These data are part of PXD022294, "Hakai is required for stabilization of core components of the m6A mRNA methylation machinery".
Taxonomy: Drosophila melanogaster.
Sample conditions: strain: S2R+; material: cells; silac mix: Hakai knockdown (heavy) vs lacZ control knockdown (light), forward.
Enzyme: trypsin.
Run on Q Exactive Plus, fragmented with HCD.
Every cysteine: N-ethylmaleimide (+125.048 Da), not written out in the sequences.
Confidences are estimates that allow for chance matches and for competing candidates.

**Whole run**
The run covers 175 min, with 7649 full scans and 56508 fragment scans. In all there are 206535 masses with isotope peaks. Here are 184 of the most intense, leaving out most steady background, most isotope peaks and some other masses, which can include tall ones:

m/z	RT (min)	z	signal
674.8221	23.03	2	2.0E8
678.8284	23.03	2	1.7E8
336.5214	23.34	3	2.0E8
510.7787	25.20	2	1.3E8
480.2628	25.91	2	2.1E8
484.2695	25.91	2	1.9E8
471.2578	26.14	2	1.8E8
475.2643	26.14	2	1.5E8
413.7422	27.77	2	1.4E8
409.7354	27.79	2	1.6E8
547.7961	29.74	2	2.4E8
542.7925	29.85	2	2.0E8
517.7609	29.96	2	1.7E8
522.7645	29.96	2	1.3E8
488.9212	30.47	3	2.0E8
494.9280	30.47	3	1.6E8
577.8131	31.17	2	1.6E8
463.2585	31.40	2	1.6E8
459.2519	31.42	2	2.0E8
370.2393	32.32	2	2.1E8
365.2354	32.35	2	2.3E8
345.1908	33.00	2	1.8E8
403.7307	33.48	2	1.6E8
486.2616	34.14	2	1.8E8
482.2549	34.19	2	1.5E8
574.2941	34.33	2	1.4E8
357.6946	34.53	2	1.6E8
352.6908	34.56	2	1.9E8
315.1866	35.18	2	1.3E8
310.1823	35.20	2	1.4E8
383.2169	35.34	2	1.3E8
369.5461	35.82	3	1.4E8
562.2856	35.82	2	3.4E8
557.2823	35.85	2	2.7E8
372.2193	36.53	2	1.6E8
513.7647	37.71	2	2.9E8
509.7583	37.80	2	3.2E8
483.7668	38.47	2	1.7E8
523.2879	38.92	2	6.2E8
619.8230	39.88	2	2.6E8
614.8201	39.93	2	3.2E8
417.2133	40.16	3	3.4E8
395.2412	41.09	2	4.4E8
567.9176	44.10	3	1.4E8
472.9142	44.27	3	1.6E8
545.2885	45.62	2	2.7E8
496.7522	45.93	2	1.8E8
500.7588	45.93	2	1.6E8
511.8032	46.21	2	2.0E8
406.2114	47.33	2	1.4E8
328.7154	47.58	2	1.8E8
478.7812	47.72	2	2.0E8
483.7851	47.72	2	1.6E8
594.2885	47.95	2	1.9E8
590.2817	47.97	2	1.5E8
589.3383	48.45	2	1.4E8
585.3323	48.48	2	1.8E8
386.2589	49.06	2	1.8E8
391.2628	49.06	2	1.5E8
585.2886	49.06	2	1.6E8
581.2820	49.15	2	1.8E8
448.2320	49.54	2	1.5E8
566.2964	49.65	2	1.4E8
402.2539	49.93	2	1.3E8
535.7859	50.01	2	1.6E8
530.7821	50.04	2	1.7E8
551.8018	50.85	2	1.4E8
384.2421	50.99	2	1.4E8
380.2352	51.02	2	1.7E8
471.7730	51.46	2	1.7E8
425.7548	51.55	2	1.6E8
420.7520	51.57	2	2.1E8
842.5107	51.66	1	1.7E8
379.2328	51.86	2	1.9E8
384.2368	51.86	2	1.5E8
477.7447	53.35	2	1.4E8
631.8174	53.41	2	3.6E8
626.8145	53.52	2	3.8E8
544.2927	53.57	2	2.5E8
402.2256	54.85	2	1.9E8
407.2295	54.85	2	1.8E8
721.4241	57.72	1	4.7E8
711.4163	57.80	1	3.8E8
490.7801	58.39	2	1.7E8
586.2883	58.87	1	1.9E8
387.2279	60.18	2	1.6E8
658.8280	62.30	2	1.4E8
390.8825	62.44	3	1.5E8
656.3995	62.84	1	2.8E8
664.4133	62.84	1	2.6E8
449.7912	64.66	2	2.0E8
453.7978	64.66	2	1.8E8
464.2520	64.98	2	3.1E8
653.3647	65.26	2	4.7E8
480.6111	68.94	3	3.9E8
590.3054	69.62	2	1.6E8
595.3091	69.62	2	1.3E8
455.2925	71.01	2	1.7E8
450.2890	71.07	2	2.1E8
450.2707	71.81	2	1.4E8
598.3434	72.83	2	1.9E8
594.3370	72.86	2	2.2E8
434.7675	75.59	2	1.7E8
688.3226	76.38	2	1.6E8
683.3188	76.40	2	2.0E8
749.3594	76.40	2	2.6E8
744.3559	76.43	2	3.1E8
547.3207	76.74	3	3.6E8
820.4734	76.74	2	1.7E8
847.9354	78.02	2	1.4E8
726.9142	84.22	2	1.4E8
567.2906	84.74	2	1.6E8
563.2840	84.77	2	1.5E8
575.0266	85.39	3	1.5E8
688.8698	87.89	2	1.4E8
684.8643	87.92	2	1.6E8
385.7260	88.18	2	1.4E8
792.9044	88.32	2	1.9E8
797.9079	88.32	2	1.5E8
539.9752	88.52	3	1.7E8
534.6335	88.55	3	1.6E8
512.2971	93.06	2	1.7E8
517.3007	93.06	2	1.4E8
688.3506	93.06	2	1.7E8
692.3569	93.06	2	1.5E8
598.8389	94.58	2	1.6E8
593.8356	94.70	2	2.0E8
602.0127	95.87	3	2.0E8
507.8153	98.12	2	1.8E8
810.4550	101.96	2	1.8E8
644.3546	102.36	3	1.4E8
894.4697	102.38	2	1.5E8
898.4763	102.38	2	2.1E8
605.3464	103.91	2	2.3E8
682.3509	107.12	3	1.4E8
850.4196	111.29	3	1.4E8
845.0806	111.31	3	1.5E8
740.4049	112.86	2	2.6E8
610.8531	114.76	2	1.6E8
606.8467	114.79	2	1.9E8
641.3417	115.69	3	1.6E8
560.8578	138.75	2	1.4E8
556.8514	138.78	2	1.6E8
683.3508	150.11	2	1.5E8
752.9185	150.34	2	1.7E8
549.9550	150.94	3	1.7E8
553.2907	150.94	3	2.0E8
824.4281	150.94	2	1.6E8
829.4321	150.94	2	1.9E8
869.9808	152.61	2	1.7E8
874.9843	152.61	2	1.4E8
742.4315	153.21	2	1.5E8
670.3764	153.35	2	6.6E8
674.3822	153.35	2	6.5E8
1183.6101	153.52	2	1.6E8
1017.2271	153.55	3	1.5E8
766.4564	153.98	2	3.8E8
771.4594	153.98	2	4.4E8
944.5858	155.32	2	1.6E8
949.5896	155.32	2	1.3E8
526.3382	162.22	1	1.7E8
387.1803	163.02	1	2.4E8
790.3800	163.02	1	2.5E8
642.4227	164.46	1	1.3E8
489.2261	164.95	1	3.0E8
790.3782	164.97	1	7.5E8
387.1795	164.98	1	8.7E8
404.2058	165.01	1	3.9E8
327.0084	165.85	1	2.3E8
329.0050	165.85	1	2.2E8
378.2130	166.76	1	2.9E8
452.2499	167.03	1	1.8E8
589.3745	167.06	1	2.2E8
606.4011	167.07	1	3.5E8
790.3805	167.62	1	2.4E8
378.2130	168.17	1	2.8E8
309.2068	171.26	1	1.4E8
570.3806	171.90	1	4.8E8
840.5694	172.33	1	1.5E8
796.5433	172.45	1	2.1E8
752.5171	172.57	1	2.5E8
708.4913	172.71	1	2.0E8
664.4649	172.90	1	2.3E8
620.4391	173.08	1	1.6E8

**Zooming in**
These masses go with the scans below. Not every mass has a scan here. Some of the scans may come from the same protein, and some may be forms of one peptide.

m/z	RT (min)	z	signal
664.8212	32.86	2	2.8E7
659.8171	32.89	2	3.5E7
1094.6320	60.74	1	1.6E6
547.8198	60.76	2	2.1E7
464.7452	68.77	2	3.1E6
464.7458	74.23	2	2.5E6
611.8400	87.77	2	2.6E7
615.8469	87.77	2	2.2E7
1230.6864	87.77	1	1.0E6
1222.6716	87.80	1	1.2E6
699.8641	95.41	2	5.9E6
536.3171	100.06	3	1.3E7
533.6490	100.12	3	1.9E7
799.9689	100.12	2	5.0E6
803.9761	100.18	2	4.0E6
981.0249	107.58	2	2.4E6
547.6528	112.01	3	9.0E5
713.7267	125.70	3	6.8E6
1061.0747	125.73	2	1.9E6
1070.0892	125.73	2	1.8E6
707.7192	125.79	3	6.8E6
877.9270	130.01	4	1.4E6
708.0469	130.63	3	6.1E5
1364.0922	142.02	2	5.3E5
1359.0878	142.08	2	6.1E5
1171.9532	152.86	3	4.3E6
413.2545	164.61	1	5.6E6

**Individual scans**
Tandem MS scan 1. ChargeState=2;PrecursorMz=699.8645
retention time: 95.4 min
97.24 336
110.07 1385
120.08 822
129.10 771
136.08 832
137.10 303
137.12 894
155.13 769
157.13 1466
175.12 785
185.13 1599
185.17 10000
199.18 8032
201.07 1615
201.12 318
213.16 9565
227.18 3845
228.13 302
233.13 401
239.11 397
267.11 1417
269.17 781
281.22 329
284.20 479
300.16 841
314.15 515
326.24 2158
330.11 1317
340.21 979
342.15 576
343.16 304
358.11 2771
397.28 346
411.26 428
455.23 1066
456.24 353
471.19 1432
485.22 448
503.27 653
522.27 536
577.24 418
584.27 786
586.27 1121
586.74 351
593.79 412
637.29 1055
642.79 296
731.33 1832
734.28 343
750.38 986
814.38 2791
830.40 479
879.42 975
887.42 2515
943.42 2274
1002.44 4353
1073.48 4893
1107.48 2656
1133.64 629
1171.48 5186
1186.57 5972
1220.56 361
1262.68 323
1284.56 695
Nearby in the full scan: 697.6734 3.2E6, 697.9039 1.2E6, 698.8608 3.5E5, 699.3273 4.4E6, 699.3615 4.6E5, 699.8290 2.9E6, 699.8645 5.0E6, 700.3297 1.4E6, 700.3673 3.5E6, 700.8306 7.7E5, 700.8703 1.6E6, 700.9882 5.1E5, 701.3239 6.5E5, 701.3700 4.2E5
Best candidate: LVLADGVCYANK[Label:13C(6)15N(2)]
Confidence: 0.99
Protein: Putative cytoplasmic aminopeptidase (grsm, Q9NHV8)
Labelled peaks: 136.08 is immonium Y, 137.12 is y1-H2O, 155.13 is y1, 157.13 is LA-CO internal, 185.13 is LA internal, 185.17 is a2, 213.16 is b2, 269.17 is y2, 284.20 is VLA internal, 300.16 is LAD internal, 326.24 is b3, 340.21 is y3, 343.16 is ADGV internal, 397.28 is b4, 503.27 is y4, 593.79 is y10++, 731.33 is y5, 830.40 is y6, 887.42 is y7, 1002.44 is y8, 1073.48 is y9, 1186.57 is y10

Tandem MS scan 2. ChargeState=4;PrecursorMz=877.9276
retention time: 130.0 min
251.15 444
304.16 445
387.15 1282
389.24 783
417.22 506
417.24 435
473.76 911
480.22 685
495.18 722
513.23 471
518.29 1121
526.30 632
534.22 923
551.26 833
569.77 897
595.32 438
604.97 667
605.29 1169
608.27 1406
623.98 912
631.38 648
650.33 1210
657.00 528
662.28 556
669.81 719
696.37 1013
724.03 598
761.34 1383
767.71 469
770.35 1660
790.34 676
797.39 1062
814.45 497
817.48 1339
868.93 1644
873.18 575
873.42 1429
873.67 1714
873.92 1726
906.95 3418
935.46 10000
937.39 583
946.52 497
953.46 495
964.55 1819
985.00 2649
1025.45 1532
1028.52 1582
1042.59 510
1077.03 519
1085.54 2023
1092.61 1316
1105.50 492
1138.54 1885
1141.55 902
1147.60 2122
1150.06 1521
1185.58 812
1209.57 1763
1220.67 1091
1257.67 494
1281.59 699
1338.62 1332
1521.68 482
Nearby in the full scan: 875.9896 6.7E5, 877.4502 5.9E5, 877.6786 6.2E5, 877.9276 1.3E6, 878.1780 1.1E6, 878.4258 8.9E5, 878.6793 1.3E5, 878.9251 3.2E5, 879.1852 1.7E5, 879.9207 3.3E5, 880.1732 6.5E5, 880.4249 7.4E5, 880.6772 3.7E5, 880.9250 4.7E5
Best candidate: DNLHAVFCLAENSVGPNATRPDDIHTLYSGR via the M+1 peak
Confidence: 0.99
Protein: Putative cytoplasmic aminopeptidase (grsm, Q9NHV8)
Labelled peaks: 251.15 is LH internal, 417.22 is y7++, 473.76 is y8++, 480.22 is b4, 513.23 is b8++, 551.26 is b5, 569.77 is b9++, 595.32 is y5, 604.97 is y16+++, 605.29 is b10++, 623.98 is y17+++, 650.33 is b6, 657.00 is y18+++, 669.81 is b11++, 696.37 is y6, 724.03 is y20+++, 761.34 is b13-H2O++, 770.35 is b13++, 797.39 is b7, 873.18 is precursor-H2O++++, 873.42 is precursor-NH3++++, 873.67 is precursor-NH3++++ 13C, 873.92 is precursor-NH3++++ 13C2, 906.95 is y16++, 935.46 is y17++, 946.52 is y8, 953.46 is y25+++, 985.00 is y18++, 1025.45 is b8, 1028.52 is y19++, 1077.03 is y20-NH3++, 1085.54 is y20++, 1138.54 is b9, 1141.55 is y21-NH3++, 1150.06 is y21++, 1185.58 is y22++, 1209.57 is b10, 1281.59 is b23++, 1338.62 is b11, 1521.68 is b13-H2O

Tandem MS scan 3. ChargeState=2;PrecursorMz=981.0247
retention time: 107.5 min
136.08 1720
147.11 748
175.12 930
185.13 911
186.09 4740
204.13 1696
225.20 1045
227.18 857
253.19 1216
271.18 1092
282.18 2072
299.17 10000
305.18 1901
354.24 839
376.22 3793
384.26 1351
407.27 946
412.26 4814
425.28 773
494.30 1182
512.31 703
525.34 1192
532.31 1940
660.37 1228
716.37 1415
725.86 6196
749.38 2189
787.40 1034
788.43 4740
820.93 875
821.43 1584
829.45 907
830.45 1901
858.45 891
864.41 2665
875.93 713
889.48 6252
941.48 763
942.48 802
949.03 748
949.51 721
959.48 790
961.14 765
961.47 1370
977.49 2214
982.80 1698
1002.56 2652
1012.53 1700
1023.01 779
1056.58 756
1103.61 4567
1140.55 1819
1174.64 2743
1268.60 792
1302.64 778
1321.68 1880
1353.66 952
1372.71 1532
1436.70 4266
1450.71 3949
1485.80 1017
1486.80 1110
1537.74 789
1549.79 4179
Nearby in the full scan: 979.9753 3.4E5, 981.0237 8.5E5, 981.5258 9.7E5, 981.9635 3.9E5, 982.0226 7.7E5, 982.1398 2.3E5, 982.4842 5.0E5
Best candidate: ANIILDM[Oxidation]ATLTGAQGVATGK
Confidence: 0.99
Protein: Putative cytoplasmic aminopeptidase (grsm, Q9NHV8)
Labelled peaks: 147.11 is y1, 186.09 is b2, 204.13 is y2, 227.18 is II internal, 271.18 is a3, 299.17 is b3, 305.18 is y3, 376.22 is y4, 384.26 is a4, 412.26 is b4, 525.34 is b5, 532.31 is y6, 660.37 is y7, 787.40 is b7, 788.43 is y9, 830.45 is a8, 858.45 is b8, 889.48 is y10, 941.48 is b9-H2O, 942.48 is b9-H2O 13C, 959.48 is b9, 1002.56 is y11, 1103.61 is y12, 1174.64 is y13, 1321.68 is y14, 1372.71 is y15-CH4SO, 1436.70 is y15, 1485.80 is y16-CH4SO, 1486.80 is y16-CH4SO 13C, 1549.79 is y16

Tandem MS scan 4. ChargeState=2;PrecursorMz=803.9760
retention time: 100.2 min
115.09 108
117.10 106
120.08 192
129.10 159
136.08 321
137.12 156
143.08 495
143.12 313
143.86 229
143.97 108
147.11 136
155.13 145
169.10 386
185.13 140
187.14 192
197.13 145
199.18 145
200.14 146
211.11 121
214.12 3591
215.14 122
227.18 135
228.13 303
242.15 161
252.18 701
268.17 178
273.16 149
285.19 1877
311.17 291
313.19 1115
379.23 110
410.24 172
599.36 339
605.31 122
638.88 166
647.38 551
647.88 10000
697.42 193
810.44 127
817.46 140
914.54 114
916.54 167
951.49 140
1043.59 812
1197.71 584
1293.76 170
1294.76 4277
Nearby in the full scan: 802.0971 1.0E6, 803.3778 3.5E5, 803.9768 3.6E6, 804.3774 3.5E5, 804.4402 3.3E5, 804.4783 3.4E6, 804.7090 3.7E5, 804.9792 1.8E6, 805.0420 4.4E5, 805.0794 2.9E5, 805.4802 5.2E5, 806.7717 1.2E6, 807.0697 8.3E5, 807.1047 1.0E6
Best candidate: AAAVPPALVVLSHEPK[Label:13C(6)15N(2)]
Confidence: 0.99
Protein: Putative cytoplasmic aminopeptidase (grsm, Q9NHV8)
Labelled peaks: 115.09 is a2, 137.12 is y1-H2O, 143.08 is b2, 155.13 is y1, 169.10 is PA internal, 185.13 is AL internal, 197.13 is VP internal, 214.12 is b3, 242.15 is AAV internal, 252.18 is y2, 268.17 is AVP internal, 285.19 is a4, 313.19 is b4, 379.23 is PPAL internal, 410.24 is b5, 599.36 is y11++, 605.31 is y5, 638.88 is y12-H2O++, 647.88 is y12++, 697.42 is y13++, 817.46 is y7, 916.54 is y8, 1197.71 is y11, 1294.76 is y12

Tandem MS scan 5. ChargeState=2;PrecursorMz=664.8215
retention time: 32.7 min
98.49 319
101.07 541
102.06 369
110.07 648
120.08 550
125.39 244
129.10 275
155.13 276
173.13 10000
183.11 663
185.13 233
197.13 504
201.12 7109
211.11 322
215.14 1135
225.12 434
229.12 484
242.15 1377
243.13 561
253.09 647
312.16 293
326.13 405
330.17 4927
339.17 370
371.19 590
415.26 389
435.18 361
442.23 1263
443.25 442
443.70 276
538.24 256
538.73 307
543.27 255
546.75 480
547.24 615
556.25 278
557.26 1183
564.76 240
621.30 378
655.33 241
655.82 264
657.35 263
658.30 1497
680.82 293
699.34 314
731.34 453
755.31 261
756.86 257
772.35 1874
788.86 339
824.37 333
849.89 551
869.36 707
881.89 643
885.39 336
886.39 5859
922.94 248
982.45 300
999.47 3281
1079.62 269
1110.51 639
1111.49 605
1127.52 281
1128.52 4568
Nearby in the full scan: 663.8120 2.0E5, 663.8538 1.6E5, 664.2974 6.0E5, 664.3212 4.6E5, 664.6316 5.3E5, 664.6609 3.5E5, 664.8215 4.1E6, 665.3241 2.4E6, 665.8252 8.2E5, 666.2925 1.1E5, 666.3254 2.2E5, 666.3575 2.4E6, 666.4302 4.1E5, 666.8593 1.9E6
Best candidate: TVEINNTDAEGR[Label:13C(6)15N(4)]
Confidence: 0.99
Protein: Putative cytoplasmic aminopeptidase (grsm, Q9NHV8)
Labelled peaks: 102.06 is immonium E, 173.13 is a2, 183.11 is b2-H2O, 185.13 is y1, 201.12 is b2, 211.11 is VE-H2O internal, 215.14 is EI-CO internal, 225.12 is y2-NH3, 229.12 is VE internal, 242.15 is y2, 243.13 is EI internal, 312.16 is b3-H2O, 330.17 is b3, 371.19 is y3, 415.26 is a4, 435.18 is y8-NH3++, 442.23 is y4, 443.25 is b4, 443.70 is y8++, 556.25 is y10-NH3++, 557.26 is y5, 564.76 is y10++, 655.82 is precursor-H2O++, 658.30 is y6, 755.31 is y7-NH3, 772.35 is y7, 869.36 is y8-NH3, 886.39 is y8, 982.45 is y9-NH3, 999.47 is y9, 1110.51 is y10-H2O, 1111.49 is y10-NH3, 1128.52 is y10

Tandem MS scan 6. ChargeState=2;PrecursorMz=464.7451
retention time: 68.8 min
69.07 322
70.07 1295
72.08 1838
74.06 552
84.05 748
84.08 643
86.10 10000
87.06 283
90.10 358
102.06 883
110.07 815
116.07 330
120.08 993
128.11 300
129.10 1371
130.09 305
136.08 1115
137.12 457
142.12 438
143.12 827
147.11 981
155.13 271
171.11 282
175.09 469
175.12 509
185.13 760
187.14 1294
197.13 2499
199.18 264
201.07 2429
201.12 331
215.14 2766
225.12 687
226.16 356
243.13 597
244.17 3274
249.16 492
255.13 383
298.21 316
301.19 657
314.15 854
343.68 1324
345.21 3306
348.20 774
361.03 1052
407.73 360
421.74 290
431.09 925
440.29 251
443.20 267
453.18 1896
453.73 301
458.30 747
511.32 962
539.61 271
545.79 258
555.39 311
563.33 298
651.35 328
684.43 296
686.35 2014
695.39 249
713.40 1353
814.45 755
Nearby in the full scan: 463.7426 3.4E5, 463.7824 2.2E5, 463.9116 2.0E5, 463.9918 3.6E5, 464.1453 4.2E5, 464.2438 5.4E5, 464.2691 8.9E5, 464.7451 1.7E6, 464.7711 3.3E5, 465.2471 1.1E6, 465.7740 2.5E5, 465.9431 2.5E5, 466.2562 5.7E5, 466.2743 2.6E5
Best candidate: ELCITPK
Confidence: 0.85
Lower-ranked matches: something else, probability 0.15
Protein: Putative cytoplasmic aminopeptidase (grsm, Q9NHV8)
Labelled peaks: 70.07 is immonium P, 74.06 is immonium T, 84.05 is immonium E-H2O, 84.08 is immonium K-NH3, 86.10 is immonium L/I, 102.06 is a1, 129.10 is y1-H2O, 130.09 is y1-NH3, 147.11 is y1, 215.14 is a2, 225.12 is b2-H2O, 226.16 is y2-H2O, 243.13 is b2, 244.17 is y2, 343.68 is y5++, 345.21 is y3, 440.29 is y4-H2O, 443.20 is a3, 453.18 is b3-H2O, 458.30 is y4, 686.35 is y5

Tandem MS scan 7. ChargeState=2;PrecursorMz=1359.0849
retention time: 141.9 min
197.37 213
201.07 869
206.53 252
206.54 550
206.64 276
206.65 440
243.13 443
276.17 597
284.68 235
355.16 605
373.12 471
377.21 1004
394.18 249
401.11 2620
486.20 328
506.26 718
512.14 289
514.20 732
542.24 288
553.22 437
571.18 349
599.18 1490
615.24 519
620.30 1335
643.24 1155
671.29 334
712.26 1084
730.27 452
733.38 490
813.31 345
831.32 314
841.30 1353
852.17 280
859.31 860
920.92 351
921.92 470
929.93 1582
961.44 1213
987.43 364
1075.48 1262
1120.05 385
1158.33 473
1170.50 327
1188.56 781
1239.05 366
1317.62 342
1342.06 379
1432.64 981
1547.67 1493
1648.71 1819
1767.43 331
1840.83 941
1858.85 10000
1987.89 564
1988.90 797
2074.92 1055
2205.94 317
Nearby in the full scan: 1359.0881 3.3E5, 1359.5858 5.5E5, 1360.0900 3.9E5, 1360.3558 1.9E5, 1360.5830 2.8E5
Best candidate: DGCIESEPLTDDELNCLNETTR
Confidence: 0.99
Protein: Putative cytoplasmic aminopeptidase (grsm, Q9NHV8)
Labelled peaks: 243.13 is IE internal, 276.17 is y2, 373.12 is a3, 377.21 is y3, 401.11 is b3, 486.20 is a4, 506.26 is y4, 514.20 is b4, 542.24 is PLTDD internal, 615.24 is a5, 620.30 is y5, 643.24 is b5, 671.29 is PLTDDE internal, 712.26 is b6-H2O, 730.27 is b6, 733.38 is y6, 831.32 is a7, 841.30 is b7-H2O, 859.31 is b7, 920.92 is y15-H2O++, 929.93 is y15++, 961.44 is y7, 1075.48 is y8, 1170.50 is b10, 1188.56 is y9, 1317.62 is y10, 1432.64 is y11, 1547.67 is y12, 1648.71 is y13, 1840.83 is y15-H2O, 1858.85 is y15, 1987.89 is y16, 1988.90 is y16 13C, 2074.92 is y17

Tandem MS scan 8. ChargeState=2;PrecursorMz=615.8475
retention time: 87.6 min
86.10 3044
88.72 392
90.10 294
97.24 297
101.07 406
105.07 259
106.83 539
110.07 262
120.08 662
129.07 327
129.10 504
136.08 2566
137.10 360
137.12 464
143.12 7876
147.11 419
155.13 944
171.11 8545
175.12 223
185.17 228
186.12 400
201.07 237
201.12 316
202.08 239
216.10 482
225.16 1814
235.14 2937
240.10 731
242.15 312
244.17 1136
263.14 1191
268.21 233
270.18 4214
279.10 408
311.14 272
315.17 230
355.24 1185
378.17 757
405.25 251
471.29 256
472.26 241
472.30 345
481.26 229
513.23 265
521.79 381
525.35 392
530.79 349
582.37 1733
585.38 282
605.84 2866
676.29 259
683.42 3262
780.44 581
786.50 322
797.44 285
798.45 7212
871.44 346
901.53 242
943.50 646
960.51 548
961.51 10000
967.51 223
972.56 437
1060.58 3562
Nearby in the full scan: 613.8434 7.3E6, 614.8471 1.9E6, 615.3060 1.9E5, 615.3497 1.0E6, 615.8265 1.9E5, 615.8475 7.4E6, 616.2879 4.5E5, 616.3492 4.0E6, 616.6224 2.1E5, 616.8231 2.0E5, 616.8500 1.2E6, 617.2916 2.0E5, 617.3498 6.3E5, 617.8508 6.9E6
Best candidate: GIVYDTGGLSIK[Label:13C(6)15N(2)]
Confidence: 0.99
Protein: Putative cytoplasmic aminopeptidase (grsm, Q9NHV8)
Labelled peaks: 86.10 is immonium L/I, 136.08 is immonium Y, 137.12 is y1-H2O, 143.12 is a2, 155.13 is y1, 171.11 is b2, 201.12 is LS internal, 216.10 is TGG internal, 235.14 is VY-CO internal, 263.14 is VY internal, 268.21 is y2, 270.18 is b3, 279.10 is YD internal, 315.17 is GGLS internal, 355.24 is y3, 378.17 is VYD internal, 472.26 is y9-H2O++, 481.26 is y9++, 521.79 is y10-H2O++, 525.35 is y5, 530.79 is y10++, 582.37 is y6, 683.42 is y7, 780.44 is y8-H2O, 798.45 is y8, 943.50 is y9-H2O, 961.51 is y9, 1060.58 is y10

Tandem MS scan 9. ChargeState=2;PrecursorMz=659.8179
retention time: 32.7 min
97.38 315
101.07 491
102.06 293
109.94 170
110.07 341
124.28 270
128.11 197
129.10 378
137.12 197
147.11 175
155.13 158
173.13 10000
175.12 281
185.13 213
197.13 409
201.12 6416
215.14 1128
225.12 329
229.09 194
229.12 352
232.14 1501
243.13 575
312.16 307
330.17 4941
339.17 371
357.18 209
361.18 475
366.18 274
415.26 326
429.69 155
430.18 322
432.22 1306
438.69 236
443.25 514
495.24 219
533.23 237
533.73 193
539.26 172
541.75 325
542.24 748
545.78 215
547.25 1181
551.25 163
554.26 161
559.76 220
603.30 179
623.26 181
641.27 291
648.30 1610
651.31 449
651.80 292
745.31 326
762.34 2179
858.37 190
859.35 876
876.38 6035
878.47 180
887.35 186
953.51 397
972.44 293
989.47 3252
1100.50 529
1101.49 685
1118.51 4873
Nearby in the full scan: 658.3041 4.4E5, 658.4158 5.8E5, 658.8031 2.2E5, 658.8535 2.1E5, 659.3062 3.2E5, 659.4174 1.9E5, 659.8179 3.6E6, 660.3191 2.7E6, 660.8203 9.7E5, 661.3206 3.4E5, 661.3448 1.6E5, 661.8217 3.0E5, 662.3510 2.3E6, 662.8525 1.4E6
Against scan 5, this peptide measures about 10.01 Da lighter. The peaks in common include that scan's b2, b3 and b4. Shifted by that mass: scan 5's y1 to 175.12, y2 to 232.14, y3 to 361.18, y4 to 432.22, y5 to 547.25.
Best candidate: TVEINNTDAEGR
Confidence: 0.99
Protein: Putative cytoplasmic aminopeptidase (grsm, Q9NHV8)
Labelled peaks: 102.06 is immonium E, 173.13 is a2, 175.12 is y1, 201.12 is b2, 215.14 is EI-CO internal, 225.12 is EI-H2O internal, 229.09 is NN internal, 229.12 is VE internal, 232.14 is y2, 243.13 is EI internal, 312.16 is b3-H2O, 330.17 is b3, 339.17 is EIN-H2O internal, 357.18 is EIN internal, 361.18 is y3, 415.26 is a4, 429.69 is y8-H2O++, 430.18 is y8-NH3++, 432.22 is y4, 438.69 is y8++, 443.25 is b4, 495.24 is y9++, 547.25 is y5, 551.25 is y10-NH3++, 559.76 is y10++, 648.30 is y6, 651.31 is precursor-NH3++, 745.31 is y7-NH3, 762.34 is y7, 858.37 is y8-H2O, 859.35 is y8-NH3, 876.38 is y8, 972.44 is y9-NH3, 989.47 is y9, 1100.50 is y10-H2O, 1101.49 is y10-NH3, 1118.51 is y10

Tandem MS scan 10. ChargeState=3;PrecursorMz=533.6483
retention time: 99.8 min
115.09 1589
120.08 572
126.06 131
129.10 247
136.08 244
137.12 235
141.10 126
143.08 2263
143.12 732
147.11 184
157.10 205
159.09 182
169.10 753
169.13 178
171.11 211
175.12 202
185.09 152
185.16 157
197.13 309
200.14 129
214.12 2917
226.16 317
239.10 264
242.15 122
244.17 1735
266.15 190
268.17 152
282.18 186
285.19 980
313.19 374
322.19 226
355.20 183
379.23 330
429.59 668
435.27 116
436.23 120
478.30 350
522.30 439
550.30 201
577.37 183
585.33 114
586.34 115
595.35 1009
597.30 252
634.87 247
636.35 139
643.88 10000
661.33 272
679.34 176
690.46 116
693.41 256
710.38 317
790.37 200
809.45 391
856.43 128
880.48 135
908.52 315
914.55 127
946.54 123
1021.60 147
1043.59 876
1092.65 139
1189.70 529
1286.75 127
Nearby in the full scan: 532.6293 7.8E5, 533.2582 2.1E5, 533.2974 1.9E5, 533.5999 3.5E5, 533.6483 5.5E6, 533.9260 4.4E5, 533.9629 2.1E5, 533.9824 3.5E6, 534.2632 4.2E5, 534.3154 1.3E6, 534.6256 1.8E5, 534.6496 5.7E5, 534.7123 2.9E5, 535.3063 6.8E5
Relative to scan 4, the neutral mass is about 8.01 Da lighter. The peaks in common include scan 4's b2, b3 and b4. Moved by the same mass: scan 4's y1 to 147.11, y2 to 244.17, y5 to 597.30, y7 to 809.45, y8 to 908.52.
Best candidate: AAAVPPALVVLSHEPK
Confidence: 0.99
Protein: Putative cytoplasmic aminopeptidase (grsm, Q9NHV8)
Labelled peaks: 115.09 is a2, 129.10 is y1-H2O, 141.10 is PA-CO internal, 143.08 is b2, 143.12 is AV-CO internal, 147.11 is y1, 169.10 is PA internal, 169.13 is VP-CO internal, 171.11 is AV internal, 197.13 is VP internal, 214.12 is b3, 226.16 is y2-H2O, 242.15 is AAV internal, 244.17 is y2, 266.15 is PPA internal, 268.17 is AVP internal, 282.18 is PAL internal, 285.19 is a4, 313.19 is b4, 355.20 is y3-H2O, 379.23 is PPAL internal, 478.30 is PPALV internal, 577.37 is PPALVV internal, 595.35 is y11++, 597.30 is y5, 634.87 is y12-H2O++, 643.88 is y12++, 693.41 is y13++, 710.38 is y6, 809.45 is y7, 908.52 is y8, 1021.60 is y9, 1092.65 is y10, 1189.70 is y11, 1286.75 is y12

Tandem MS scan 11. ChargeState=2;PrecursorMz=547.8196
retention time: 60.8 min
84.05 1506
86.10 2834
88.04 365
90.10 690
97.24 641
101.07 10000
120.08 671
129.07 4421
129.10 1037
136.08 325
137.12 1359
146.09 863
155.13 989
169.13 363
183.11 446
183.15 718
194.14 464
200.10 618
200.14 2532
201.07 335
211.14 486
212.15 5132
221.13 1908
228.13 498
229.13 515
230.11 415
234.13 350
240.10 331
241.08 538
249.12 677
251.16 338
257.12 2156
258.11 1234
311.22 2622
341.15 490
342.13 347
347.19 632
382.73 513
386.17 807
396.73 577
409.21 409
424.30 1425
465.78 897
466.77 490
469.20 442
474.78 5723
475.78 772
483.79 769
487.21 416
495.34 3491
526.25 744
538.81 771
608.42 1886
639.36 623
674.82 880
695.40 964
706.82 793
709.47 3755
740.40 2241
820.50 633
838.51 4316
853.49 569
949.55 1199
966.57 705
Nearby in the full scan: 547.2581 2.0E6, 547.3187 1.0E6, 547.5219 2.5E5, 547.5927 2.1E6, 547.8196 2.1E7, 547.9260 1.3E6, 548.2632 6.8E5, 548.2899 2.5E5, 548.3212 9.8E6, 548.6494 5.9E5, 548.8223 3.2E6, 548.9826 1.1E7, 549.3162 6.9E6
Best candidate: GAQETIALVGK[Label:13C(6)15N(2)]
Confidence: 0.99
Protein: Putative cytoplasmic aminopeptidase (grsm, Q9NHV8)
Labelled peaks: 84.05 is immonium E-H2O, 86.10 is immonium L/I, 101.07 is a2, 129.07 is b2, 137.12 is y1-H2O, 155.13 is y1, 194.14 is y2-H2O, 200.10 is AQ internal, 212.15 is y2, 229.13 is a3, 230.11 is QE-CO internal, 240.10 is b3-NH3, 257.12 is b3, 258.11 is QE internal, 311.22 is y3, 386.17 is b4, 424.30 is y4, 469.20 is b5-H2O, 474.78 is y9-H2O++, 483.79 is y9++, 487.21 is b5, 495.34 is y5, 538.81 is precursor-H2O++, 608.42 is y6, 709.47 is y7, 820.50 is y8-H2O, 838.51 is y8, 949.55 is y9-NH3, 966.57 is y9

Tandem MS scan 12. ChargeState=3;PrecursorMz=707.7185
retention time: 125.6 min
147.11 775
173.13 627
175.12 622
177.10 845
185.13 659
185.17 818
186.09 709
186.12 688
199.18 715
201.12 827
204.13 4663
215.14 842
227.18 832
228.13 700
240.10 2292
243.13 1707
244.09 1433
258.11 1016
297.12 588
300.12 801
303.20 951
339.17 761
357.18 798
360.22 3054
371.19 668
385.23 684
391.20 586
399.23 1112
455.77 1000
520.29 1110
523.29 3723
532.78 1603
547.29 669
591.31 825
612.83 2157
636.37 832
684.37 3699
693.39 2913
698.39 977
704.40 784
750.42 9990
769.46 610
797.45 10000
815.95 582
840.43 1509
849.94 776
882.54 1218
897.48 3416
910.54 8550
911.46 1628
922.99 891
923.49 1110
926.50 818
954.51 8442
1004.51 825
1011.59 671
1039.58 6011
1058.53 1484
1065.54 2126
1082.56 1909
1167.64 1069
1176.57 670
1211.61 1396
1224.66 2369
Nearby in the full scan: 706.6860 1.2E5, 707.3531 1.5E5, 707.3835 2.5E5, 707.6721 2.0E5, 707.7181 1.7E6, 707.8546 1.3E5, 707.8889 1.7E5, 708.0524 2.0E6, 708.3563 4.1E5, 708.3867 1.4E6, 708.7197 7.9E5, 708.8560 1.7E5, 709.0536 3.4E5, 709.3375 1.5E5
Best candidate: VIRGEELLEQGFGGIYGVGK
Confidence: 0.99
Protein: Putative cytoplasmic aminopeptidase (grsm, Q9NHV8)
Labelled peaks: 147.11 is y1, 185.17 is a2, 186.09 is QG internal, 186.12 is y2-H2O, 199.18 is LL-CO internal, 204.13 is y2, 215.14 is EL-CO internal, 227.18 is LL internal, 228.13 is GGI internal, 240.10 is EQ-H2O internal, 243.13 is EL internal, 258.11 is EQ internal, 303.20 is y3, 360.22 is y4, 371.19 is LEQ internal, 399.23 is b7++, 455.77 is b8++, 520.29 is b9++, 523.29 is y5, 612.83 is b11++, 636.37 is y6, 684.37 is b6, 693.39 is y7, 750.42 is y8, 769.46 is a7, 797.45 is b7, 882.54 is a8, 897.48 is y9, 910.54 is b8, 954.51 is y10, 1011.59 is a9, 1039.58 is b9, 1065.54 is y11-NH3, 1082.56 is y11, 1167.64 is b10, 1211.61 is y12, 1224.66 is b11
Likely also present: LDQDLDKYM[Oxidation]YLISLSER (3+, m/z 706.69): 175.12 is y1, 357.18 is b3, 391.20 is y3, 591.31 is y5, 704.40 is y6

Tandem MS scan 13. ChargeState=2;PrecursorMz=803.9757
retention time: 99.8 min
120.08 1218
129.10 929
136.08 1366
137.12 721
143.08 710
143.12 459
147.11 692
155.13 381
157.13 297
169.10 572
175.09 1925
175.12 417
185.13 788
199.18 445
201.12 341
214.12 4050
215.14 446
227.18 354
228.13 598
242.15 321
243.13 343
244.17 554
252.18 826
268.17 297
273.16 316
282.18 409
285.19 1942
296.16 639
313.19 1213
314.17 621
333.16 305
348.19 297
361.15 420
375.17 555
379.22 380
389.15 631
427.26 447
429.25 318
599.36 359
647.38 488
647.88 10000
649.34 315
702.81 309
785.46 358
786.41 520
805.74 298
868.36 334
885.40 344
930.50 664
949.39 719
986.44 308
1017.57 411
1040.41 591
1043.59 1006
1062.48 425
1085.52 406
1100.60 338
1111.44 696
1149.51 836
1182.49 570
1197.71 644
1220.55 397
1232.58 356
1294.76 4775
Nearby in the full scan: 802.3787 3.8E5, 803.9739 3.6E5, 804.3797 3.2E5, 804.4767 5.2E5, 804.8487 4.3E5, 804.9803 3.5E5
The same precursor as scan 4 and at about the same time. Shared peaks include that scan's b3, b4, y1, y2, y11, y11++, y12 and y12++.
Best candidate: AAAVPPALVVLSHEPK[Label:13C(6)15N(2)]
Confidence: 0.65
Lower-ranked matches: something else, probability 0.35
Protein: Putative cytoplasmic aminopeptidase (grsm, Q9NHV8), if the peptide is right
Labelled peaks: 137.12 is y1-H2O, 143.08 is b2, 155.13 is y1, 157.13 is AL-CO internal, 169.10 is PA internal, 185.13 is AL internal, 201.12 is LS internal, 214.12 is b3, 242.15 is AAV internal, 252.18 is y2, 268.17 is AVP internal, 282.18 is PAL internal, 285.19 is a4, 313.19 is b4, 599.36 is y11++, 647.88 is y12++, 1197.71 is y11, 1294.76 is y12

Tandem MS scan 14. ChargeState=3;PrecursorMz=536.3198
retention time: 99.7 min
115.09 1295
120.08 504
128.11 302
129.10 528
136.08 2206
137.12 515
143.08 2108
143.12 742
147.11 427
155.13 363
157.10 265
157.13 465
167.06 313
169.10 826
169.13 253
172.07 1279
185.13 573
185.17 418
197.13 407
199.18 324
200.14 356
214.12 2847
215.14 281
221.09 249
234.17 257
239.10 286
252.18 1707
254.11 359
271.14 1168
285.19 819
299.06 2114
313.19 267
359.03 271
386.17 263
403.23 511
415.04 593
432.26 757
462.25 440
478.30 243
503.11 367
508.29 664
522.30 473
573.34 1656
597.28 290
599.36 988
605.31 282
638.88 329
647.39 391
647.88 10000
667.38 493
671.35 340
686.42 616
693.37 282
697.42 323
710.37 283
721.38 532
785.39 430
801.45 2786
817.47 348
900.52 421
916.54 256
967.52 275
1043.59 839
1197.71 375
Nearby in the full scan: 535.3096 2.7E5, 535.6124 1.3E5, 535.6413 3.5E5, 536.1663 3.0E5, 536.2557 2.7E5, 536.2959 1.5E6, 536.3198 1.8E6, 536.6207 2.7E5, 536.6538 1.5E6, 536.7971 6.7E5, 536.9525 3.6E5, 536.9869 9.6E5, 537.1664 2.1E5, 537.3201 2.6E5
Same neutral mass as scan 4, in a different charge state and at about the same time. The peaks in common include that scan's y2, y5, y7, y8, y11, y11++, y12++ and y13++.
Best candidate: AAAVPPALVVLSHEPK[Label:13C(6)15N(2)]
Confidence: 0.99
Protein: Putative cytoplasmic aminopeptidase (grsm, Q9NHV8)
Labelled peaks: 115.09 is a2, 137.12 is y1-H2O, 143.08 is b2, 155.13 is y1, 157.13 is AL-CO internal, 169.10 is PA internal, 169.13 is VP-CO internal, 185.13 is AL internal, 197.13 is VP internal, 214.12 is b3, 234.17 is y2-H2O, 252.18 is y2, 285.19 is a4, 313.19 is b4, 478.30 is PPALV internal, 599.36 is y11++, 605.31 is y5, 638.88 is y12-H2O++, 647.88 is y12++, 697.42 is y13++, 817.47 is y7, 916.54 is y8, 1197.71 is y11

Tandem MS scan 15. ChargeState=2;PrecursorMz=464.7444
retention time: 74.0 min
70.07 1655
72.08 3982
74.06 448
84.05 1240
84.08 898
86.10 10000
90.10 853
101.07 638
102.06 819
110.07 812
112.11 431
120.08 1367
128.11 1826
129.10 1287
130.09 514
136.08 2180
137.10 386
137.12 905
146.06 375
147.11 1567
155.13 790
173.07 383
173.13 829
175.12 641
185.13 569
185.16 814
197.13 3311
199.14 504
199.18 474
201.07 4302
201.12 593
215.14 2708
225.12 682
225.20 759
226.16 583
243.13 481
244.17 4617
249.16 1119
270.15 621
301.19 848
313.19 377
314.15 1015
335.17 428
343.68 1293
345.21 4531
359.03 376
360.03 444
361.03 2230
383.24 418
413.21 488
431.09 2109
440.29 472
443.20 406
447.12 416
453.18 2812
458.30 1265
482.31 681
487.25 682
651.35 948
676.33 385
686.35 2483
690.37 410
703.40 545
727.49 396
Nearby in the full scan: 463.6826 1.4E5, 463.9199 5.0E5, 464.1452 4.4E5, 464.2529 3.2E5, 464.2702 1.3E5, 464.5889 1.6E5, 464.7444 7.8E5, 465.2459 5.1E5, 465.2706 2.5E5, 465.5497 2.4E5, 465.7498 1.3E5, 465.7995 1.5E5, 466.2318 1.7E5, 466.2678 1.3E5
The same precursor as scan 6, but 5 min later. Recurring here: that scan's b2, y1, y2, y3, y4, y5 and y5++.
Best candidate: ELCITPK
Confidence: 0.90
Protein: Putative cytoplasmic aminopeptidase (grsm, Q9NHV8)
Labelled peaks: 70.07 is immonium P, 74.06 is immonium T, 84.05 is immonium E-H2O, 84.08 is immonium K-NH3, 86.10 is immonium L/I, 102.06 is a1, 129.10 is y1-H2O, 130.09 is y1-NH3, 147.11 is y1, 215.14 is a2, 225.12 is b2-H2O, 226.16 is y2-H2O, 243.13 is b2, 244.17 is y2, 335.17 is y5-NH3++, 343.68 is y5++, 345.21 is y3, 440.29 is y4-H2O, 443.20 is a3, 453.18 is b3-H2O, 458.30 is y4, 686.35 is y5

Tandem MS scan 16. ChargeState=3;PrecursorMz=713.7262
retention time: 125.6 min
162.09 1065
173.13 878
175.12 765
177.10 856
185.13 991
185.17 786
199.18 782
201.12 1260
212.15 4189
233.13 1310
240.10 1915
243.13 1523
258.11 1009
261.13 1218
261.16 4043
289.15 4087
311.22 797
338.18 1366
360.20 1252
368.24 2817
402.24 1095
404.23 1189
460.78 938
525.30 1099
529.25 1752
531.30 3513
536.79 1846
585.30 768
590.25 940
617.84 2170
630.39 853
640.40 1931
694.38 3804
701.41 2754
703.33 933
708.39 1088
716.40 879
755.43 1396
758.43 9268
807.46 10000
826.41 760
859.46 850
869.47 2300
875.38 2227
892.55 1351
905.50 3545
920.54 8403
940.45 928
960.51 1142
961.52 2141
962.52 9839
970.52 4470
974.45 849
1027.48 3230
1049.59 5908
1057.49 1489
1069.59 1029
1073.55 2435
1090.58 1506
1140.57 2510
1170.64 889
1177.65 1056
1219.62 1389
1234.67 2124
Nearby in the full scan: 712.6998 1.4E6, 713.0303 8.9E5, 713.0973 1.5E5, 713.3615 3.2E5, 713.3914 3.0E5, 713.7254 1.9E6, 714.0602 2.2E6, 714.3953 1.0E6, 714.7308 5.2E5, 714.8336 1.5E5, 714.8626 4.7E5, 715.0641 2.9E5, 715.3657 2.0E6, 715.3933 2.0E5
Best candidate: VIR[Label:13C(6)15N(4)]GEELLEQGFGGIYGVGK[Label:13C(6)15N(2)]
Confidence: 0.99
Protein: Putative cytoplasmic aminopeptidase (grsm, Q9NHV8)
Labelled peaks: 185.17 is a2, 212.15 is y2, 240.10 is EQ-H2O internal, 243.13 is EL internal, 258.11 is EQ internal, 311.22 is y3, 368.24 is y4, 404.23 is b7++, 460.78 is b8++, 525.30 is b9++, 531.30 is y5, 617.84 is b11++, 694.38 is b6, 701.41 is y7, 758.43 is y8, 807.46 is b7, 892.55 is a8, 905.50 is y9, 920.54 is b8, 962.52 is y10, 1049.59 is b9, 1073.55 is y11-NH3, 1090.58 is y11, 1177.65 is b10, 1219.62 is y12, 1234.67 is b11

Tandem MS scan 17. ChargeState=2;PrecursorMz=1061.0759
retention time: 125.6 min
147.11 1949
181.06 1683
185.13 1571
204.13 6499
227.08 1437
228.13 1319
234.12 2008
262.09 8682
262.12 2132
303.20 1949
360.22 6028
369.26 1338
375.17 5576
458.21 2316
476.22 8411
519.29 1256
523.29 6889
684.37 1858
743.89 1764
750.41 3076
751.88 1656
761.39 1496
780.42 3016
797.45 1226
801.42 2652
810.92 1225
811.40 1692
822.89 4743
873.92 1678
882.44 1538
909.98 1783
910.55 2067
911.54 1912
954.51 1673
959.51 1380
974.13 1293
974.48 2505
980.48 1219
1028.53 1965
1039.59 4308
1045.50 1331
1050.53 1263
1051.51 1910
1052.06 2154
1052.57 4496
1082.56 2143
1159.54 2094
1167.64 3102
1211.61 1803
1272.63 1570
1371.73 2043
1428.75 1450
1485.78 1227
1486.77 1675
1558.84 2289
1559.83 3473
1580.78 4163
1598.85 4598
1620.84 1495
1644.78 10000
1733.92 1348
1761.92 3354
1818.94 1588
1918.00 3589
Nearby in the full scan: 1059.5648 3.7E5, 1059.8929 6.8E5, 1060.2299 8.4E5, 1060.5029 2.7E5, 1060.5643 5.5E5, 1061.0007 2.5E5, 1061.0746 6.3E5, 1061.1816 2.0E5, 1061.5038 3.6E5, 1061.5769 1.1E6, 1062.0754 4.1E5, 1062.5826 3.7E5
The same neutral mass as scan 12, in a different charge state and at about the same time. Shared peaks include that scan's y2, y3, y4, y5, y8, y10, y11 and y12.
Best candidate: VIRGEELLEQGFGGIYGVGK
Confidence: 0.99
Protein: Putative cytoplasmic aminopeptidase (grsm, Q9NHV8)
Labelled peaks: 147.11 is y1, 204.13 is y2, 228.13 is GGI internal, 262.12 is GFG internal, 303.20 is y3, 360.22 is y4, 369.26 is b3, 523.29 is y5, 684.37 is b6, 750.41 is y8, 780.42 is b7-NH3, 797.45 is b7, 909.98 is b17++, 954.51 is y10, 959.51 is b18++, 1039.59 is b9, 1052.06 is precursor-H2O++, 1052.57 is precursor-H2O++ 13C, 1082.56 is y11, 1167.64 is b10, 1211.61 is y12, 1371.73 is b12, 1428.75 is b13, 1485.78 is b14, 1598.85 is b15, 1733.92 is a16, 1761.92 is b16, 1818.94 is b17, 1918.00 is b18

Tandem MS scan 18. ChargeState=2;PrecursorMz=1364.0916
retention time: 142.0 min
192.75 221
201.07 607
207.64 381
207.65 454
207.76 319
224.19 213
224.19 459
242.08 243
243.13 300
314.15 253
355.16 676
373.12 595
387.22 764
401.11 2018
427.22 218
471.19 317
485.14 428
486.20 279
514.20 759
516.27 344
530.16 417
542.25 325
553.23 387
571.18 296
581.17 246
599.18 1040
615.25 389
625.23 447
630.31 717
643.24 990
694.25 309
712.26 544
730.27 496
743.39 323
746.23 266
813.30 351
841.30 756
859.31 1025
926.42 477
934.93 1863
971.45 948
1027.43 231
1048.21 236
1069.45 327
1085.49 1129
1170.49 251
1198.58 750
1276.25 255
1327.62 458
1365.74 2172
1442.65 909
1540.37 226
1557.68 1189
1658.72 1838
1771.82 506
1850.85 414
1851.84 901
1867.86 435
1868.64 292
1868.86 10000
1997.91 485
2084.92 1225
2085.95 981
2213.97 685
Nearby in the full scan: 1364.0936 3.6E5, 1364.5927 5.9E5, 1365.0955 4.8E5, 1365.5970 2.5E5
Relative to scan 7, the neutral mass is about 10.01 Da heavier. Shared peaks include that scan's b3, b4, b5, b6, b7 and b10. Shifted by that mass: that scan's y3 to 387.22, y4 to 516.27, y5 to 630.31, y6 to 743.39, y7 to 971.45.
Best candidate: DGCIESEPLTDDELNCLNETTR[Label:13C(6)15N(4)]
Confidence: 0.99
Protein: Putative cytoplasmic aminopeptidase (grsm, Q9NHV8)
Labelled peaks: 243.13 is IE internal, 373.12 is a3, 387.22 is y3, 401.11 is b3, 427.22 is SEPL internal, 471.19 is CIE internal, 486.20 is a4, 514.20 is b4, 516.27 is y4, 542.25 is PLTDD internal, 615.25 is a5, 625.23 is b5-H2O, 630.31 is y5, 643.24 is b5, 712.26 is b6-H2O, 730.27 is b6, 743.39 is y6, 841.30 is b7-H2O, 859.31 is b7, 926.42 is y15-NH3++, 934.93 is y15++, 971.45 is y7, 1069.45 is b9, 1085.49 is y8, 1170.49 is b10, 1198.58 is y9, 1327.62 is y10, 1442.65 is y11, 1557.68 is y12, 1658.72 is y13, 1771.82 is y14, 1850.85 is y15-H2O, 1851.84 is y15-NH3, 1868.86 is y15, 1997.91 is y16, 2084.92 is y17, 2213.97 is y18

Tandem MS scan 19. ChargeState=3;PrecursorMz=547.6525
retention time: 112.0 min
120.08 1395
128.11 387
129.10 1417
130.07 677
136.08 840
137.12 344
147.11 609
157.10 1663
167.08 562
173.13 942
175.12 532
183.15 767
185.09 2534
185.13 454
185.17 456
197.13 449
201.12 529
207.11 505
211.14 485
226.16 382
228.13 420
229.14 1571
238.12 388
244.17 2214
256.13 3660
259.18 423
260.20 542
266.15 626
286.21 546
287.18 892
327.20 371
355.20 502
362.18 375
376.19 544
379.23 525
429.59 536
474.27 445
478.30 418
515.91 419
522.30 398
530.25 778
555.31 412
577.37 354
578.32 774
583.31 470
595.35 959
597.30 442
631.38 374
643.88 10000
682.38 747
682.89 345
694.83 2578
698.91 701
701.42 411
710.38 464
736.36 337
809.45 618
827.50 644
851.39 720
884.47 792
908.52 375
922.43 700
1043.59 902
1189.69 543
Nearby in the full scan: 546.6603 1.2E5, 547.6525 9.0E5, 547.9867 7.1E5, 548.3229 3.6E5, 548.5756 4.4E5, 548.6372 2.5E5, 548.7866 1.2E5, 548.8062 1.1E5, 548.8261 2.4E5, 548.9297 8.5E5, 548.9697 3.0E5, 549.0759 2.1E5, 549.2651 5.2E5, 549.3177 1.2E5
Compared with scan 10, this peptide measures about 42.01 Da heavier. Shared peaks include scan 10's y2, y5, y6, y7, y8, y11, y11++ and y12++. Moved by the same mass: that scan's b2 to 185.09, b3 to 256.13, b4 to 355.20.
Best candidate: [Acetyl]-AAAVPPALVVLSHEPK
Confidence: 0.85
Lower-ranked matches: something else, probability 0.15
Protein: Putative cytoplasmic aminopeptidase (grsm, Q9NHV8)
Labelled peaks: 129.10 is y1-H2O, 147.11 is y1, 157.10 is a2, 167.08 is b2-H2O, 173.13 is LS-CO internal, 185.09 is b2, 185.13 is AL internal, 197.13 is VP internal, 201.12 is LS internal, 226.16 is y2-H2O, 228.13 is a3, 238.12 is b3-H2O, 244.17 is y2, 256.13 is b3, 266.15 is PPA internal, 327.20 is a4, 355.20 is b4, 379.23 is PPAL internal, 478.30 is PPALV internal, 577.37 is PPALVV internal, 595.35 is y11++, 597.30 is y5, 643.88 is y12++, 710.38 is y6, 809.45 is y7, 908.52 is y8, 1189.69 is y11

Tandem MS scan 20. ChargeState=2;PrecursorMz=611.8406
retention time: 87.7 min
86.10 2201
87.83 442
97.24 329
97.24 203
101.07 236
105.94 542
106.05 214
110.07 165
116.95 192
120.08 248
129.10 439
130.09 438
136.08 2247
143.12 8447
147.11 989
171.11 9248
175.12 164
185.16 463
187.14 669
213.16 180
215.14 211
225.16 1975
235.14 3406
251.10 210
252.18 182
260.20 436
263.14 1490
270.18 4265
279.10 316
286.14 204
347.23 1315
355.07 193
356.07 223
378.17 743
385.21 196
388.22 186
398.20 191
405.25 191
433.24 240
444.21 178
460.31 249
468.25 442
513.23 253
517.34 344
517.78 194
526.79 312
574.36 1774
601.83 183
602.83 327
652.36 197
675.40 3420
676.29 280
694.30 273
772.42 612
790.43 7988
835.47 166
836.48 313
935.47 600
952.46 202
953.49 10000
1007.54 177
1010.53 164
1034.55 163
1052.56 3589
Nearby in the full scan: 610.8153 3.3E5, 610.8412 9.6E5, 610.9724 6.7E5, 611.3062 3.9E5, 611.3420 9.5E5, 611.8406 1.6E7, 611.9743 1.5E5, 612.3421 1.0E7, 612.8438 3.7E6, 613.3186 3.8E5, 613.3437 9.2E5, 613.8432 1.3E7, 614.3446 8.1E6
Relative to scan 8, the neutral mass is about 8.01 Da lighter. Recurring here: that scan's b2 and b3. Moved by the same mass: that scan's y1 to 147.11, y2 to 260.20, y3 to 347.23, y5 to 517.34, y6 to 574.36.
Best candidate: GIVYDTGGLSIK
Confidence: 0.99
Protein: Putative cytoplasmic aminopeptidase (grsm, Q9NHV8)
Labelled peaks: 86.10 is immonium L/I, 129.10 is y1-H2O, 130.09 is y1-NH3, 136.08 is immonium Y, 143.12 is a2, 147.11 is y1, 171.11 is b2, 185.16 is IV-CO internal, 213.16 is IV internal, 235.14 is VY-CO internal, 251.10 is YD-CO internal, 260.20 is y2, 263.14 is VY internal, 270.18 is b3, 279.10 is YD internal, 347.23 is y3, 378.17 is VYD internal, 405.25 is a4, 433.24 is b4, 460.31 is y4, 468.25 is y9-H2O++, 517.34 is y5, 517.78 is y10-H2O++, 526.79 is y10++, 574.36 is y6, 602.83 is precursor-H2O++, 675.40 is y7, 772.42 is y8-H2O, 790.43 is y8, 953.49 is y9, 1034.55 is y10-H2O, 1052.56 is y10

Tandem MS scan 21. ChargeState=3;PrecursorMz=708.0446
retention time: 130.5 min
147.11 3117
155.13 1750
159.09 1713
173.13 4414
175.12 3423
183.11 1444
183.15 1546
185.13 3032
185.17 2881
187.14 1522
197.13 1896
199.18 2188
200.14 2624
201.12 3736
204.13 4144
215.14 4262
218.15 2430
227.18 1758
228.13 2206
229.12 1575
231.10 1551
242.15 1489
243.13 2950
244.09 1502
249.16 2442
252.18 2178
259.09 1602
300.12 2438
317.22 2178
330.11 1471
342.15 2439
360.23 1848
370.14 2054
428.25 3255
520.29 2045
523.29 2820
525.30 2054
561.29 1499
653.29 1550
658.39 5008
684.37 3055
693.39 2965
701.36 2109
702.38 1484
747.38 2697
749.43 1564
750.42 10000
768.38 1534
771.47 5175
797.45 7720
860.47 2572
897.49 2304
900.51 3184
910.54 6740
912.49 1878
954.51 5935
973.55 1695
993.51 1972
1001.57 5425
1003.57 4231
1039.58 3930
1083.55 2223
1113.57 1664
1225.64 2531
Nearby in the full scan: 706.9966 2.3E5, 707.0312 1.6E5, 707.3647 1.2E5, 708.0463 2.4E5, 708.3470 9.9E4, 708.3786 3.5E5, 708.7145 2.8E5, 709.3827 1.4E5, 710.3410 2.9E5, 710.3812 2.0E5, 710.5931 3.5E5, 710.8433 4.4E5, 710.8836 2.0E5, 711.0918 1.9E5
Against scan 17, this peptide measures about 0.97 Da heavier. Shared peaks include that scan's b7, b9, y1, y2, y4, y5, y8 and y10. Shifted by that mass: that scan's y11 to 1083.55.
Best candidate: VIRGEELLEQ[Deamidated]GFGGIYGVGK
Confidence: 0.99
Protein: Putative cytoplasmic aminopeptidase (grsm, Q9NHV8)
Labelled peaks: 147.11 is y1, 185.17 is a2, 204.13 is y2, 228.13 is GGI internal, 360.23 is y4, 520.29 is b9++, 523.29 is y5, 684.37 is b6, 693.39 is y7, 702.38 is precursor-NH3+++, 750.42 is y8, 797.45 is b7, 897.49 is y9, 910.54 is b8, 954.51 is y10, 1039.58 is b9, 1083.55 is y11, 1225.64 is b11

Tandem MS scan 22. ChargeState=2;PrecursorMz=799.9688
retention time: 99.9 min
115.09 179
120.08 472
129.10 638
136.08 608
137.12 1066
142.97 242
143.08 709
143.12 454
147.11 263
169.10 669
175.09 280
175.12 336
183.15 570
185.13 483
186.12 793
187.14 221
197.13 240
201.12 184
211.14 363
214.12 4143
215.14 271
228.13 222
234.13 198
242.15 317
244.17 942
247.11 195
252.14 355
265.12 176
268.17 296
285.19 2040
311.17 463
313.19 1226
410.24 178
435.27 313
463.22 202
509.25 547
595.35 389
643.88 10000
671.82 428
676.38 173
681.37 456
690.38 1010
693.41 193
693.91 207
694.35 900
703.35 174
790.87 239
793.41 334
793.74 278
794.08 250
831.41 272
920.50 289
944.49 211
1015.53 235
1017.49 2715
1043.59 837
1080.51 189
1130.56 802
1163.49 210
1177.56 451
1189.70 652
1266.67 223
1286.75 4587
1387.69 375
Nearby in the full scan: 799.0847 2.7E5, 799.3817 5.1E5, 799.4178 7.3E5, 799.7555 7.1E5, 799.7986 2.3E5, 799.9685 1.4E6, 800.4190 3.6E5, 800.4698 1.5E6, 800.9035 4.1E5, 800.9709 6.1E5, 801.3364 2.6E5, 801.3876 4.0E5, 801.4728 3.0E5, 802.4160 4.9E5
Same neutral mass as scan 10, in a different charge state and at about the same time. Shared peaks include that scan's b4, y1, y2, y11, y11++, y12, y12++ and y13++.
Best candidate: AAAVPPALVVLSHEPK
Confidence: 0.90
Protein: Putative cytoplasmic aminopeptidase (grsm, Q9NHV8)
Labelled peaks: 115.09 is a2, 129.10 is y1-H2O, 143.08 is b2, 147.11 is y1, 169.10 is PA internal, 185.13 is AL internal, 186.12 is a3, 197.13 is VP internal, 201.12 is LS internal, 214.12 is b3, 242.15 is AAV internal, 244.17 is y2, 268.17 is AVP internal, 285.19 is a4, 313.19 is b4, 410.24 is b5, 595.35 is y11++, 643.88 is y12++, 693.41 is y13++, 693.91 is y13++ 13C, 1189.70 is y11, 1286.75 is y12

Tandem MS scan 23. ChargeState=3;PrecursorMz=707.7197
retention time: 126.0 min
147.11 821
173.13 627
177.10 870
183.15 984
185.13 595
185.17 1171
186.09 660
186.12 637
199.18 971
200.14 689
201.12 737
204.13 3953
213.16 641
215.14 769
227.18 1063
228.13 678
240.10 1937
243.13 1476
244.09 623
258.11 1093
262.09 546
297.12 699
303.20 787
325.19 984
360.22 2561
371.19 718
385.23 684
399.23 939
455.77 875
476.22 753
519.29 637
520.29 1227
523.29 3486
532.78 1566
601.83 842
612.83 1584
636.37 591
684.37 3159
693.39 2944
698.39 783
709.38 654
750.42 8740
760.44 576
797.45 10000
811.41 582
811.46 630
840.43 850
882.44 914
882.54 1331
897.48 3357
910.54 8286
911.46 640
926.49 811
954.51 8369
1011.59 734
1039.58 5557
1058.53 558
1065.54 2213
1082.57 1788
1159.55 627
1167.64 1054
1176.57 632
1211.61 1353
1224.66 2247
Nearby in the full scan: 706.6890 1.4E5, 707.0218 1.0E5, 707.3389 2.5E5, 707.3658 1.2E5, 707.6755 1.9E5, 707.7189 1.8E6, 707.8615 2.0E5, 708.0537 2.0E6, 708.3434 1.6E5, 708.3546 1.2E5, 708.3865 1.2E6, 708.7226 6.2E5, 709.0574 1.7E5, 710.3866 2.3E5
The same neutral mass as scan 17, in a different charge state and at about the same time. Recurring here: scan 17's y2, y3, y4, y5, y8, y10, y11 and y12.
Best candidate: VIRGEELLEQGFGGIYGVGK
Confidence: 0.99
Protein: Putative cytoplasmic aminopeptidase (grsm, Q9NHV8)
Labelled peaks: 147.11 is y1, 185.17 is a2, 186.09 is QG internal, 186.12 is y2-H2O, 199.18 is LL-CO internal, 204.13 is y2, 213.16 is b2, 215.14 is EL-CO internal, 227.18 is LL internal, 228.13 is GGI internal, 240.10 is EQ-H2O internal, 243.13 is EL internal, 258.11 is EQ internal, 303.20 is y3, 360.22 is y4, 371.19 is LEQ internal, 399.23 is b7++, 455.77 is b8++, 520.29 is b9++, 523.29 is y5, 612.83 is b11++, 636.37 is y6, 684.37 is b6, 693.39 is y7, 750.42 is y8, 797.45 is b7, 882.54 is a8, 897.48 is y9, 910.54 is b8, 954.51 is y10, 1011.59 is a9, 1039.58 is b9, 1065.54 is y11-NH3, 1082.57 is y11, 1167.64 is b10, 1211.61 is y12, 1224.66 is b11

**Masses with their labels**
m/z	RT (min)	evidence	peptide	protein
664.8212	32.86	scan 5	TVEINNTDAEGR[Label:13C(6)15N(4)]	grsm
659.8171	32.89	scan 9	TVEINNTDAEGR	grsm
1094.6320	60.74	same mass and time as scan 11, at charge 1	GAQETIALVGK[Label:13C(6)15N(2)]	grsm
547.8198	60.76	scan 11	GAQETIALVGK[Label:13C(6)15N(2)]	grsm
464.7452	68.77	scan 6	ELCITPK	grsm
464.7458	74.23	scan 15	ELCITPK	grsm
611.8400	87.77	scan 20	GIVYDTGGLSIK	grsm
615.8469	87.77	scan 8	GIVYDTGGLSIK[Label:13C(6)15N(2)]	grsm
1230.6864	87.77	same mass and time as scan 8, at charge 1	GIVYDTGGLSIK[Label:13C(6)15N(2)]	grsm
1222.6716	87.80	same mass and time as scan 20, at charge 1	GIVYDTGGLSIK	grsm
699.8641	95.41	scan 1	LVLADGVCYANK[Label:13C(6)15N(2)]	grsm
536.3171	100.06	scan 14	AAAVPPALVVLSHEPK[Label:13C(6)15N(2)]	grsm
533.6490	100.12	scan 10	AAAVPPALVVLSHEPK	grsm
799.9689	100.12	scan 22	AAAVPPALVVLSHEPK	grsm
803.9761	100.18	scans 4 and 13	AAAVPPALVVLSHEPK[Label:13C(6)15N(2)]	grsm
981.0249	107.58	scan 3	ANIILDM[Oxidation]ATLTGAQGVATGK	grsm
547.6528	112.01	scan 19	[Acetyl]-AAAVPPALVVLSHEPK	grsm
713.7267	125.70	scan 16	VIR[Label:13C(6)15N(4)]GEELLEQGFGGIYGVGK[Label:13C(6)15N(2)]	grsm
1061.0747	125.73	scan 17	VIRGEELLEQGFGGIYGVGK	grsm
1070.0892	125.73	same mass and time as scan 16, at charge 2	VIR[Label:13C(6)15N(4)]GEELLEQGFGGIYGVGK[Label:13C(6)15N(2)]	grsm
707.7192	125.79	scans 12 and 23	VIRGEELLEQGFGGIYGVGK	grsm
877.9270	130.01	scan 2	DNLHAVFCLAENSVGPNATRPDDIHTLYSGR via the M+1 peak	grsm
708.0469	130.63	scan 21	VIRGEELLEQ[Deamidated]GFGGIYGVGK	grsm
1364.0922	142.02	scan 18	DGCIESEPLTDDELNCLNETTR[Label:13C(6)15N(4)]	grsm
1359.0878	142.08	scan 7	DGCIESEPLTDDELNCLNETTR	grsm
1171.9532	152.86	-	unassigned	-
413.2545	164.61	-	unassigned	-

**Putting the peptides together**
- Scans 1, 2, 3, 4, 5, 6, 7, 8, 9, 10, 11, 12, 14, 15, 16, 17, 18, 19, 20, 21, 22 and 23: 10 peptides of Putative cytoplasmic aminopeptidase (grsm, Q9NHV8). These scans cover residues 199-220, 251-316, 348-402 and 406-425 of its 558 residues. Scan 13 may belong here too.